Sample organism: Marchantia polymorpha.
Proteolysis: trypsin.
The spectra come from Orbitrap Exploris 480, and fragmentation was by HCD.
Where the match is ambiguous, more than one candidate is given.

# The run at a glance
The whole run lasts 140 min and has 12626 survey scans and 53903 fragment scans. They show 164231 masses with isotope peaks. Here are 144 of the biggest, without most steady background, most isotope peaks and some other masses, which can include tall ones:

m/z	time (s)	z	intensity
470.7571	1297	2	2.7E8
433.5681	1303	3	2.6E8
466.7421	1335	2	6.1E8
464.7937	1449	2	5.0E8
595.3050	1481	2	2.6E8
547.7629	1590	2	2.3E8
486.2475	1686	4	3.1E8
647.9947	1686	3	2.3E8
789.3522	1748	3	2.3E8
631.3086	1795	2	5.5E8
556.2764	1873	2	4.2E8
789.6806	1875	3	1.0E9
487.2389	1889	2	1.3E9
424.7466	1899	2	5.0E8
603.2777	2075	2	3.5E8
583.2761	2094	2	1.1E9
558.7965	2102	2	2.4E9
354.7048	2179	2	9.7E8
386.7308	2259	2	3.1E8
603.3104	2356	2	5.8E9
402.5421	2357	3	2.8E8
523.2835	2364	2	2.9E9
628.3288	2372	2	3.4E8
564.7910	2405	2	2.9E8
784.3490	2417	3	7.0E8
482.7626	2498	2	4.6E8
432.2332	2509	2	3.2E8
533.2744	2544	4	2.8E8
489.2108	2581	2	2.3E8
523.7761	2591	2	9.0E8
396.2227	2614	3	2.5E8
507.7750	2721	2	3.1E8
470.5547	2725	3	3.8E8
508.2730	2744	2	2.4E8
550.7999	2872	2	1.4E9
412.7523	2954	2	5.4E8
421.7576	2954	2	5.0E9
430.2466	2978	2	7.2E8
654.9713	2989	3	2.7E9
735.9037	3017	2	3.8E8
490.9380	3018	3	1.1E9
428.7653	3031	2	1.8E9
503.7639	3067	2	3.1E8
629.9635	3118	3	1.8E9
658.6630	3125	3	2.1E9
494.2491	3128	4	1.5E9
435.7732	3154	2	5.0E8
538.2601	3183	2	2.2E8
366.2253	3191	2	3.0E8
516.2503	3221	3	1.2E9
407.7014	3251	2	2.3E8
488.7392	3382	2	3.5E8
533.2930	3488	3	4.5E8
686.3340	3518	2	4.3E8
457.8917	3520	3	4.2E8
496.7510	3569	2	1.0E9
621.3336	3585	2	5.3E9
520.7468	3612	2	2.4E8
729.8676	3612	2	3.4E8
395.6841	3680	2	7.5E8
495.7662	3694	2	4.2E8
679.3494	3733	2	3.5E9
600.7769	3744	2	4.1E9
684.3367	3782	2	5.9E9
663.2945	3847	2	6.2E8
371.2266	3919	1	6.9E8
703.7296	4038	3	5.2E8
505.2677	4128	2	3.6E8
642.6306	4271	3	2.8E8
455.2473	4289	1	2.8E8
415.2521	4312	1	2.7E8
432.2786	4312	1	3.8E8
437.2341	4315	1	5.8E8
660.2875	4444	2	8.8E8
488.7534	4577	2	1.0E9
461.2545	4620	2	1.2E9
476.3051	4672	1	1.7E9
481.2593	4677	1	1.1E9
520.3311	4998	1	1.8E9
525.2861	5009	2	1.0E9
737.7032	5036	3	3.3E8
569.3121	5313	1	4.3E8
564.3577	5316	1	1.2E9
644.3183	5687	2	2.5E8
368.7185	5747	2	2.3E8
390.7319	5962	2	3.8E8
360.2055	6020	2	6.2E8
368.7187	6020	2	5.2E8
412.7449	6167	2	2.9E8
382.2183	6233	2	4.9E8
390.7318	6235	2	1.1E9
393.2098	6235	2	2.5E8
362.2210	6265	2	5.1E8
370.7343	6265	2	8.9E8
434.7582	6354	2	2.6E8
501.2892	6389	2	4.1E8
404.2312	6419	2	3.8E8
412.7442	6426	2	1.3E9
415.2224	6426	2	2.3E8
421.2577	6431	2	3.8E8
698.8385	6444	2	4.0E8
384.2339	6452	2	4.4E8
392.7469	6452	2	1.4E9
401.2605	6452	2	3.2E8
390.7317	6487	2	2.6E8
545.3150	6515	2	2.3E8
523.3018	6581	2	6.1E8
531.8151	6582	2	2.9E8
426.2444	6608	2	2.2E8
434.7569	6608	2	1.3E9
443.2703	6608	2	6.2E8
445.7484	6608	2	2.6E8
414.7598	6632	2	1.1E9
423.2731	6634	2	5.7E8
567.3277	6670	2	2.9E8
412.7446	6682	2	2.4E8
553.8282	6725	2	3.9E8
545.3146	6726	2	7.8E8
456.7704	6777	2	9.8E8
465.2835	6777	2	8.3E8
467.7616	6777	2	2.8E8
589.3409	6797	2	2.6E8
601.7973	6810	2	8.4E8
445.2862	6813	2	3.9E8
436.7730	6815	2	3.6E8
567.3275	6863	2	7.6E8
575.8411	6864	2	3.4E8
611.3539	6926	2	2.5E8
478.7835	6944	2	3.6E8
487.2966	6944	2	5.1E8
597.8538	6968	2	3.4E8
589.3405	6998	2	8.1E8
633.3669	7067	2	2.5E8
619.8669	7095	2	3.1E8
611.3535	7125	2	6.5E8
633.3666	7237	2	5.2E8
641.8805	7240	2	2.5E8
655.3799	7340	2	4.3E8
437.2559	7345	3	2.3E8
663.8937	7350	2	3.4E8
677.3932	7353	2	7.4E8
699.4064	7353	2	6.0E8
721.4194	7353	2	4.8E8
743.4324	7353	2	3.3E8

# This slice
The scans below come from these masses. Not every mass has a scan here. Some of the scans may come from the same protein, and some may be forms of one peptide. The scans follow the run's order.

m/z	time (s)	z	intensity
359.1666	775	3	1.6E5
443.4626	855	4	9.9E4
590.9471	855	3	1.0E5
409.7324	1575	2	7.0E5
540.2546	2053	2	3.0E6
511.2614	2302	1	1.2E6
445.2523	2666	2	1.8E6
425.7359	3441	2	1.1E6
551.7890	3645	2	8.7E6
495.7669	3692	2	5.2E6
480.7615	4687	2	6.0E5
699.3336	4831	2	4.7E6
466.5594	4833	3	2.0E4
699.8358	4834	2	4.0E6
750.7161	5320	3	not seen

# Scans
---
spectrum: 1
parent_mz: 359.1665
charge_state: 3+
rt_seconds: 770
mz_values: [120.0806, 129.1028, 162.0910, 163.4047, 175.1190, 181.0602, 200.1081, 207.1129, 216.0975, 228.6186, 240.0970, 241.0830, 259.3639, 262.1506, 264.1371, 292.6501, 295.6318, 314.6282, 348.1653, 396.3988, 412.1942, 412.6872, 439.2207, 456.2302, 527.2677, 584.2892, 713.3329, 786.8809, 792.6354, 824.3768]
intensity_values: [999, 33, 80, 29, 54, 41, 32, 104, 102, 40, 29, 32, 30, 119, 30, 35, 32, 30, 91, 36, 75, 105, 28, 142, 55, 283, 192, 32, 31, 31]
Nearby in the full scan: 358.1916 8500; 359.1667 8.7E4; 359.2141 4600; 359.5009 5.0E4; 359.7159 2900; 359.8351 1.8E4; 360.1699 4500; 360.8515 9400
Putative IDs: {"FSQEGAGHSR": "almost certain"}
Identified fragments:
- F immonium, 120.0806
- y6, 584.2892
- y7, 713.3329
- y4, 456.2302
- y2, 262.1506
- y8-NH3++, 412.6872
- a2, 207.1129
- int. SQ, 216.0975
- y7-H2O++, 348.1653
- y8-H2O++, 412.1942
- y5, 527.2677
- y1, 175.1190
- y4++, 228.6186
- y6++, 292.6501
- y3++, 200.1081
- y5++, 264.1371

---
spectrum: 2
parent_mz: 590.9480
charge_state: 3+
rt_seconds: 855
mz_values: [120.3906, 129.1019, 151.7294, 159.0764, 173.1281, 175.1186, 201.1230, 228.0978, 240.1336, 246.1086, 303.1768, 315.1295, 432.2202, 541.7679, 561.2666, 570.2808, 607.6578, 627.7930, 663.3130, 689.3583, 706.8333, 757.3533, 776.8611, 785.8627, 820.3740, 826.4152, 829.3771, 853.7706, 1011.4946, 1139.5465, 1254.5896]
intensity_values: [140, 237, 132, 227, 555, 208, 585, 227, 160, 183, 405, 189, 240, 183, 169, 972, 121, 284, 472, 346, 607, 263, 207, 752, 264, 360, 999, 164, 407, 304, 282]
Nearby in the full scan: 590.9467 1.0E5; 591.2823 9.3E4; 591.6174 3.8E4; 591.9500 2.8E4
Putative IDs: {"ISGTSADGAGQHKEEQR": "almost certain"}
Identified fragments:
- y16++, 829.3771
- y10++, 570.2808
- y15++, 785.8627
- y13++, 706.8333
- b2, 201.1230
- a2, 173.1281
- y12++, 663.3130
- y8, 1011.4946
- y2, 303.1768
- y6, 826.4152
- y5, 689.3583
- y10, 1139.5465
- y11++, 627.7930
- y11, 1254.5896
- y16-H2O++, 820.3740
- y14++, 757.3533
- y3, 432.2202
- int. GT, 159.0764
- int. SGT-H2O, 228.0978
- y1, 175.1186
- y15-H2O++, 776.8611
- int. ADGA, 315.1295
- y9++, 541.7679
- int. SGT, 246.1086
- y4, 561.2666
- b3-H2O, 240.1336

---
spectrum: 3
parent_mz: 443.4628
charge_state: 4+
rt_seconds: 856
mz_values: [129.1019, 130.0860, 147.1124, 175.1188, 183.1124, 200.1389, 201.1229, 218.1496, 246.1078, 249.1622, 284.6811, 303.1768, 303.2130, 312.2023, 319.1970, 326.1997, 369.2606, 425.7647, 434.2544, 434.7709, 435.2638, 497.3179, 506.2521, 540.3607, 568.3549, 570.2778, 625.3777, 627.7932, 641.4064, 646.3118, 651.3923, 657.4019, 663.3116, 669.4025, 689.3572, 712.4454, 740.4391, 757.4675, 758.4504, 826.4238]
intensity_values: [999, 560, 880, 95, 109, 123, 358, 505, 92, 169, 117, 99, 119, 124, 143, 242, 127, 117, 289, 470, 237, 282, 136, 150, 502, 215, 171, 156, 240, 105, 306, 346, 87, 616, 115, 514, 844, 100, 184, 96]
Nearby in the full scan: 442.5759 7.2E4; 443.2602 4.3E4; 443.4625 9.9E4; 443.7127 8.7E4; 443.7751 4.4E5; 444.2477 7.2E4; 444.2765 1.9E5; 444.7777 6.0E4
The same neutral mass as scan 2, in a different charge state and at about the same time. Shared peaks include that scan's b2, y1, y2, y5, y10++, y11++ and y12++.
Putative IDs: {"ISGTSADGAGQHKEEQR": "highly likely"}
Identified fragments:
- b2, 201.1229
- y10++, 570.2778
- y11++, 627.7932
- y8++, 506.2521
- y5, 689.3572
- b2-H2O, 183.1124
- y2, 303.1768
- y1, 175.1188
- y12++, 663.3116
Another precursor seems to contribute: RIVQATAK (2+, m/z 443.77): y1 147.1124, y2 218.1496, y3 319.1970, b3 369.2606, b4 497.3179, b5 568.3549, b6 669.4025, b7 740.4391

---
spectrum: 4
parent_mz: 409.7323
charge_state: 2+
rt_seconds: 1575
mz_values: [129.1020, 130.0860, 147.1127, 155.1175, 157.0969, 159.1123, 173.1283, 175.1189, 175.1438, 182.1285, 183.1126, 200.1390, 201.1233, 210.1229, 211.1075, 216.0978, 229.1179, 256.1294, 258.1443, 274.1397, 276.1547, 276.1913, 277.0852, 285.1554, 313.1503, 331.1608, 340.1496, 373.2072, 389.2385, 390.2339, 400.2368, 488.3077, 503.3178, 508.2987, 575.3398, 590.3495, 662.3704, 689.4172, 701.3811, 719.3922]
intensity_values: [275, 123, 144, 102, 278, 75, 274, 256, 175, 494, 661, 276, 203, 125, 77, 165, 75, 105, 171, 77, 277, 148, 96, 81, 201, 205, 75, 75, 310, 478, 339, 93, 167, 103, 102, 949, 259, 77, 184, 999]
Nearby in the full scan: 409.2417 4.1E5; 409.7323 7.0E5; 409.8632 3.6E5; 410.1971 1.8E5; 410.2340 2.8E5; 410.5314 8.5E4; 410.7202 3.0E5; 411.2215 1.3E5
Putative IDs: {"VGSSVIEK": "almost certain"}
Identified fragments:
- y7, 719.3922
- y3, 389.2385
- b2, 157.0969
- y2, 276.1547
- a2, 129.1020
- y6, 662.3704
- b4, 331.1608
- b4-H2O, 313.1503
- y7-H2O, 701.3811
- y2-H2O, 258.1443
- y1, 147.1127
- y1-NH3, 130.0860
- int. SSV-H2O, 256.1294
- y5, 575.3398
- y4, 488.3077
- int. SSV, 274.1397

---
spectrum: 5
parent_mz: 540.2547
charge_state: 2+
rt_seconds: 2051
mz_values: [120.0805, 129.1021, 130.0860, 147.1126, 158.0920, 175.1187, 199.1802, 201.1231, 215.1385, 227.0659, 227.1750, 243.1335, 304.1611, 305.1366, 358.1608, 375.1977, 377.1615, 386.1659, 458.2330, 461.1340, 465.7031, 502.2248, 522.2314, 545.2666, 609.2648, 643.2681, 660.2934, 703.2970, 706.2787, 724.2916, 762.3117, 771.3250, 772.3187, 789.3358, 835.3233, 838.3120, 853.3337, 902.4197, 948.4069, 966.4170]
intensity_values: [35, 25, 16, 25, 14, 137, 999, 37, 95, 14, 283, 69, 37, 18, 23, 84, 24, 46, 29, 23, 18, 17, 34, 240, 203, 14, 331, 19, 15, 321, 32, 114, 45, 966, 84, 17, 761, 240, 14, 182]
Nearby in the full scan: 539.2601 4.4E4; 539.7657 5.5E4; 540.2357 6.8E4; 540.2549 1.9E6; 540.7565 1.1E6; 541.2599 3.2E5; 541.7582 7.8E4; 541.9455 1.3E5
Putative IDs: {"LLEDSM[+15.9949]AER": "almost certain"}
Identified fragments:
- a2, 199.1802
- y7-CH4SO, 789.3358
- y7, 853.3337
- y6-CH4SO, 660.2934
- y6, 724.2916
- b2, 227.1750
- y8-CH4SO, 902.4197
- y5-CH4SO, 545.2666
- y5, 609.2648
- y8, 966.4170
- y1, 175.1187
- int. LE-CO, 215.1385
- y3, 375.1977
- y7-H2O, 835.3233
- int. LE, 243.1335
- y2, 304.1611
- y4, 522.2314
- y4-CH4SO, 458.2330
- int. LED, 358.1608
- y5++, 305.1366
- y6-H2O, 706.2787
- y1-NH3, 158.0920
- y8-H2O, 948.4069

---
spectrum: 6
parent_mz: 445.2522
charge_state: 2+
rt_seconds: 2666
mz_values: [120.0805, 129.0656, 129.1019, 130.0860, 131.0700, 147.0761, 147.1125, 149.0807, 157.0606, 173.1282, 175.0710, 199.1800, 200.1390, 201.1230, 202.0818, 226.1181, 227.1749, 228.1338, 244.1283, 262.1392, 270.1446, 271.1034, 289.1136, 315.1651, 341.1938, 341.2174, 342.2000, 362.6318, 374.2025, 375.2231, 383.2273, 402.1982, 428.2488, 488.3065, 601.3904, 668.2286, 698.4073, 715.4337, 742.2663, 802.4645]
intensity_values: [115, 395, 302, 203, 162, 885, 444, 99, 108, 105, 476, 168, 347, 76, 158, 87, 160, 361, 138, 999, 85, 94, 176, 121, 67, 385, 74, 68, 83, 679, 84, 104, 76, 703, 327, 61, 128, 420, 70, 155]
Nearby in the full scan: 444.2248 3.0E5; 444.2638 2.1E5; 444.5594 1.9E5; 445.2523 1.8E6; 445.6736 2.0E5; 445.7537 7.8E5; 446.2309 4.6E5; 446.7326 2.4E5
Putative IDs: {"SSNILLDK": "about even", "SSNILIDK": "about even"}
Mass alone cannot separate the I and L versions.
Identified fragments (first sequence):
- y2, 262.1392
- a2, 147.0761
- y4, 488.3065
- y3, 375.2231
- b2, 175.0710
- y1, 147.1125
- y6, 715.4337
- int. NIL, 341.2174
- int. NI, 228.1338
- int. NI-CO, 200.1390
- y5, 601.3904
- y1-H2O, 129.1019
- y1-NH3, 130.0860
- b3, 289.1136
- int. IL-CO, 199.1800
- int. IL, 227.1749
- int. SN, 202.0818
- y7, 802.4645
- y2-H2O, 244.1283
- y6-NH3, 698.4073
- int. SNI, 315.1651
- b2-H2O, 157.0606
- b4, 402.1982
- b3-H2O, 271.1034
- a4, 374.2025
- int. SNIL, 428.2488
- int. LLD, 342.2000

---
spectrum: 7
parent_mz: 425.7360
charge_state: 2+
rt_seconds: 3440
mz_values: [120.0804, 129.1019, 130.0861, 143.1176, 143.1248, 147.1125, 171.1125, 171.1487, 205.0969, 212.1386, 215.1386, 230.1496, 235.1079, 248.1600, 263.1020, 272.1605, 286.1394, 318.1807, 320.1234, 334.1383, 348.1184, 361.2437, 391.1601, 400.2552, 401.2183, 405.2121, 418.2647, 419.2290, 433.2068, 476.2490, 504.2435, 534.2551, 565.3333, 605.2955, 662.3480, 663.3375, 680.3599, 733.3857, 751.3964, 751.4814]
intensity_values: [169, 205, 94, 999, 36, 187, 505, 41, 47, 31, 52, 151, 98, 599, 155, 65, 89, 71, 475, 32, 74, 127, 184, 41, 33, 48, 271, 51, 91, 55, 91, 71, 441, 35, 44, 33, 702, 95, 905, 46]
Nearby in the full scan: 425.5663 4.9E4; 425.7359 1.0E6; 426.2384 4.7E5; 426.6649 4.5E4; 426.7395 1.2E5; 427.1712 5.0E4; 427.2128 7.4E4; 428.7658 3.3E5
Putative IDs: {"VADFGLTK": "almost certain"}
Identified fragments:
- a2, 143.1176
- y7, 751.3964
- y6, 680.3599
- y2, 248.1600
- b2, 171.1125
- int. DFG, 320.1234
- y5, 565.3333
- y4, 418.2647
- y1-H2O, 129.1019
- y1, 147.1125
- int. ADFG, 391.1601
- F immonium, 120.0804
- int. DF, 263.1020
- y2-H2O, 230.1496
- y3, 361.2437
- int. DF-CO, 235.1079
- y7-H2O, 733.3857
- y1-NH3, 130.0861
- b4, 433.2068
- b3, 286.1394
- int. FGL, 318.1807
- int. GLT, 272.1605
- int. LT, 215.1386
- int. FGLT, 419.2290
- a4, 405.2121
- int. FG, 205.0969
- y6-H2O, 662.3480
- y4-H2O, 400.2552
- y6-NH3, 663.3375
- int. ADF, 334.1383

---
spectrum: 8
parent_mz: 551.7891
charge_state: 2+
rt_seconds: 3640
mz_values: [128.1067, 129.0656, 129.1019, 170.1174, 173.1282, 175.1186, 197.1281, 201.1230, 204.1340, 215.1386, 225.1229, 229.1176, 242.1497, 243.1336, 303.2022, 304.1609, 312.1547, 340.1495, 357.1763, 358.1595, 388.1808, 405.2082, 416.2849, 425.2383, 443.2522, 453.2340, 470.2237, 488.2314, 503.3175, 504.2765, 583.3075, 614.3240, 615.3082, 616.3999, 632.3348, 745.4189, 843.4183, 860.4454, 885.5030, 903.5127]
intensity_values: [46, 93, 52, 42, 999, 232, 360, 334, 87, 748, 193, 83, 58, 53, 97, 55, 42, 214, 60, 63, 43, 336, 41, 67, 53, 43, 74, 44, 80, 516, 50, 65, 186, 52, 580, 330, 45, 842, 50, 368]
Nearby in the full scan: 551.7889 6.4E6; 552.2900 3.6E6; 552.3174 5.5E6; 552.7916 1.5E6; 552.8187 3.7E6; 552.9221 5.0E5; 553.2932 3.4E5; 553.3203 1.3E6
Putative IDs: {"EIDLQVTER": "almost certain"}
Identified fragments:
- y7, 860.4454
- a2, 215.1386
- y5, 632.3348
- y4, 504.2765
- y3, 405.2082
- y6, 745.4189
- y1, 175.1186
- b3-H2O, 340.1495
- b2-H2O, 225.1229
- y5-NH3, 615.3082
- int. ID, 229.1176
- y5-H2O, 614.3240
- b3, 358.1595
- int. DLQ, 357.1763
- int. LQ, 242.1497
- y2, 304.1609
- b2, 243.1336
- y7-NH3, 843.4183
- b4-H2O, 453.2340
- y3-NH3, 388.1808
Another precursor seems to contribute: TVGTEISIVGK (2+, m/z 552.32): b2 201.1230, y2 204.1340, y3 303.2022, y4 416.2849, b5 488.2314, y5 503.3175, y6 616.3999, y9 903.5127

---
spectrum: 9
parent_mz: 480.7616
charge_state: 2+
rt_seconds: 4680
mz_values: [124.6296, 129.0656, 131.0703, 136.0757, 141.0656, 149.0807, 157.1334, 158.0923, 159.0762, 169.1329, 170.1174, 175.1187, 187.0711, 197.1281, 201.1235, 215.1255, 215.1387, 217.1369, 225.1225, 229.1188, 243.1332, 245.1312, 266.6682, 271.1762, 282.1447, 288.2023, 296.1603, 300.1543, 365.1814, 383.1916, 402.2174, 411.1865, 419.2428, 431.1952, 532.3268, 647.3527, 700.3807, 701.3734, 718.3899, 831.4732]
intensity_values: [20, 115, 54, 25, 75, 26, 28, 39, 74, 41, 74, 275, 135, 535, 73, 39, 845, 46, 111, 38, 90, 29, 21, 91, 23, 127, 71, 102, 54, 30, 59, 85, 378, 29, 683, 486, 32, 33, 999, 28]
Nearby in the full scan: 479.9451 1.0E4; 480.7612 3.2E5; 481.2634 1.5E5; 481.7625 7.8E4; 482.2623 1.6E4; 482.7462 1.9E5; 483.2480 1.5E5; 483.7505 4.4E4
Putative IDs: {"EIADIMLR": "almost certain"}
Identified fragments:
- y6, 718.3899
- a2, 215.1387
- y4, 532.3268
- y5, 647.3527
- y3, 419.2428
- y1, 175.1187
- int. AD, 187.0711
- y2, 288.2023
- b2-H2O, 225.1225
- int. IAD, 300.1543
- y2-NH3, 271.1762
- b2, 243.1332
- b4-H2O, 411.1865
- int. AD-CO, 159.0762
- int. DI-CO, 201.1235
- b3-H2O, 296.1603
- y3-NH3, 402.2174
- int. IM-CO, 217.1369
- y1-NH3, 158.0923
- int. DI, 229.1188
- y6-H2O, 700.3807
- int. ADIM, 431.1952
- int. IM, 245.1312
- y7, 831.4732
- y4++, 266.6682

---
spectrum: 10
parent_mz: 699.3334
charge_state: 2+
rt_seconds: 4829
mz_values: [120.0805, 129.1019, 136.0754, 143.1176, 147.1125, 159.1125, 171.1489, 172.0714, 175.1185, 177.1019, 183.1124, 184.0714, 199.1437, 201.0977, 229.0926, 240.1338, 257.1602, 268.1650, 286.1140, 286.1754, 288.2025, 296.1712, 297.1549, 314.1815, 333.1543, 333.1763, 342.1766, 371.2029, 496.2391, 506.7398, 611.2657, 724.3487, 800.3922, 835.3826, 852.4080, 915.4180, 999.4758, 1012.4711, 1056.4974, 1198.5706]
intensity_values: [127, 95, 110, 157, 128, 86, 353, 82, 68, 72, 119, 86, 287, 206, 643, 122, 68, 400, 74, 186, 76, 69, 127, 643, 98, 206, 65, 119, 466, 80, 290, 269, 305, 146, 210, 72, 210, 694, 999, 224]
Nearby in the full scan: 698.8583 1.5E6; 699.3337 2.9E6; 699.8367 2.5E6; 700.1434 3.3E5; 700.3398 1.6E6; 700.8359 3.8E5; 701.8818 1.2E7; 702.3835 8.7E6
Putative IDs: {"GGGGIGFQLDYGEK": "highly likely"}
Identified fragments:
- y9, 1056.4974
- a5, 314.1815
- b4, 229.0926
- y4, 496.2391
- y5, 611.2657
- y6, 724.3487
- y8, 999.4758
- y7, 852.4080
- a4, 201.0977
- y3, 333.1763
- y7-NH3, 835.3826
- y1, 147.1125
- F immonium, 120.0805
- Y immonium, 136.0754
- int. GFQ, 333.1543
- y1-H2O, 129.1019
- b3, 172.0714
- b5, 342.1766
Another precursor seems to contribute: VVSVPDYGYELR (2+, m/z 698.86): y1 175.1185, b2 199.1437, b3 286.1754, y2 288.2025, y6 800.3922, y7 915.4180, y8 1012.4711, y10 1198.5706

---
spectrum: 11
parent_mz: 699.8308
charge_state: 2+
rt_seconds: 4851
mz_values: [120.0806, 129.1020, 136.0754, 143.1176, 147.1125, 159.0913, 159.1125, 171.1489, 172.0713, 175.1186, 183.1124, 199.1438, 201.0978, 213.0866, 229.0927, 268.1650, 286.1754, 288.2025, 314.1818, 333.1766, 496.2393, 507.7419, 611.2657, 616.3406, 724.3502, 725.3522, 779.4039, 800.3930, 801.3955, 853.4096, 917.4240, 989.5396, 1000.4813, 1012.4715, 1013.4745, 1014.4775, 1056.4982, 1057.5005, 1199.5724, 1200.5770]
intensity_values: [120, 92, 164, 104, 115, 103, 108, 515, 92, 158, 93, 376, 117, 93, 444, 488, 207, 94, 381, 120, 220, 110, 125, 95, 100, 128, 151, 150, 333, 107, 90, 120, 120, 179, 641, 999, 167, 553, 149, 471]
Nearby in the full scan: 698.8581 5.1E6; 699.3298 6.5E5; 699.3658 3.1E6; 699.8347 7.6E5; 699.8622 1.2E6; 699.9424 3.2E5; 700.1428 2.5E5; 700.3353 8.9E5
Putative IDs: {"GGGGIGFQLDYGEK selected as M+1": "about even", "GGGGIGFQ[+0.9840]LDYGEK": "less likely"}
Either deamidation, or the instrument picked a heavier isotope.
Identified fragments (first sequence):
- y9 iso1, 1057.5005
- b4, 229.0927
- y4, 496.2393
- y9, 1056.4982
- Y immonium, 136.0754
- y6 iso1, 725.3522
- y5, 611.2657
- F immonium, 120.0806
- y3, 333.1766
- a4, 201.0978
- y1, 147.1125
- y6, 724.3502
- b3, 172.0713
- y1-H2O, 129.1020

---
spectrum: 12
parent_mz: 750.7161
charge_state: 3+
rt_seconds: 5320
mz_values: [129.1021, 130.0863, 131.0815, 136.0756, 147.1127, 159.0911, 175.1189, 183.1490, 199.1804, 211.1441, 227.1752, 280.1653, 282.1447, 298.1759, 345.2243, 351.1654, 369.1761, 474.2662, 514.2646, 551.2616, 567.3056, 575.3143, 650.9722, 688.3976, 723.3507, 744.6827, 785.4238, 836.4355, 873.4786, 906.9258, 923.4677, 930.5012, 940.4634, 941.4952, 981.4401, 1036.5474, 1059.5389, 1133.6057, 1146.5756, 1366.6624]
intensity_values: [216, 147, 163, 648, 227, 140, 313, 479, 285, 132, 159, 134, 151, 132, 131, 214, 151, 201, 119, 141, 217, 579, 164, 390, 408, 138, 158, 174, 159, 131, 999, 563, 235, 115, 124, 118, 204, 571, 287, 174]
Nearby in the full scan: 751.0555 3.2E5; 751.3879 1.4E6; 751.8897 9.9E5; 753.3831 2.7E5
Putative IDs: {"LIGSPPGYVGYSEGGQLTEAVR": "almost certain"}
Identified fragments:
- Y immonium, 136.0756
- y5, 575.3143
- y9, 930.5012
- y6, 688.3976
- y1, 175.1189
- y11, 1146.5756
- a2, 199.1804
- y18++, 940.4634
- y10, 1059.5389
- y4, 474.2662
- y13, 1366.6624
- y8, 873.4786
- b2, 227.1752
- b8, 785.4238
- int. SPP, 282.1447
- y3, 345.2243
- int. PPGYV, 514.2646

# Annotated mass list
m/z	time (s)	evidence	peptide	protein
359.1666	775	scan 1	FSQEGAGHSR	Uncharacterized protein (A0A176VGD1)
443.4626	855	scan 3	ISGTSADGAGQHKEEQR	Uncharacterized protein (A0A176VGD1)
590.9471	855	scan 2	ISGTSADGAGQHKEEQR	Uncharacterized protein (A0A176VGD1)
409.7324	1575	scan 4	VGSSVIEK	Clp R domain-containing protein (A0AAF6AKR9)
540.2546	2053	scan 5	LLEDSM[+15.9949]AER	Clp R domain-containing protein (A0AAF6AKR9)
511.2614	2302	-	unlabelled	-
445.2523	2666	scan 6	SSNILLDK (I or L uncertain)	Uncharacterized protein (A0A176VGD1)
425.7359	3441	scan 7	VADFGLTK	Uncharacterized protein (A0A176VGD1)
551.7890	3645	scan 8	EIDLQVTER	Clp R domain-containing protein (A0AAF6AKR9)
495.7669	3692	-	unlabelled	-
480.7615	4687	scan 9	EIADIMLR	Clp R domain-containing protein (A0AAF6AKR9)
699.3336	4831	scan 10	GGGGIGFQLDYGEK	Clp R domain-containing protein (A0AAF6AKR9)
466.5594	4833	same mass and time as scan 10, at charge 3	GGGGIGFQLDYGEK	Clp R domain-containing protein (A0AAF6AKR9)
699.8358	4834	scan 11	GGGGIGFQLDYGEK selected as M+1 (uncertain)	Clp R domain-containing protein (A0AAF6AKR9), if the peptide is right
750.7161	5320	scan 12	LIGSPPGYVGYSEGGQLTEAVR	Clp R domain-containing protein (A0AAF6AKR9)

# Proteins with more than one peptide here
- Scans 1, 2, 3, 6 and 7: 4 peptides of Uncharacterized protein (AXG93_1520s1430, A0A176VGD1). These scans cover residues 308-317, 477-484, 490-497 and 557-573 of its 665 residues.
- Scans 4, 5, 8, 9, 10 and 12: 6 peptides of Clp R domain-containing protein (Mp_1g02560, A0AAF6AKR9). These scans cover residues 698-719, 772-793, 836-843, 853-861 and 887-895 of its 940 residues. Scan 11 may belong here too.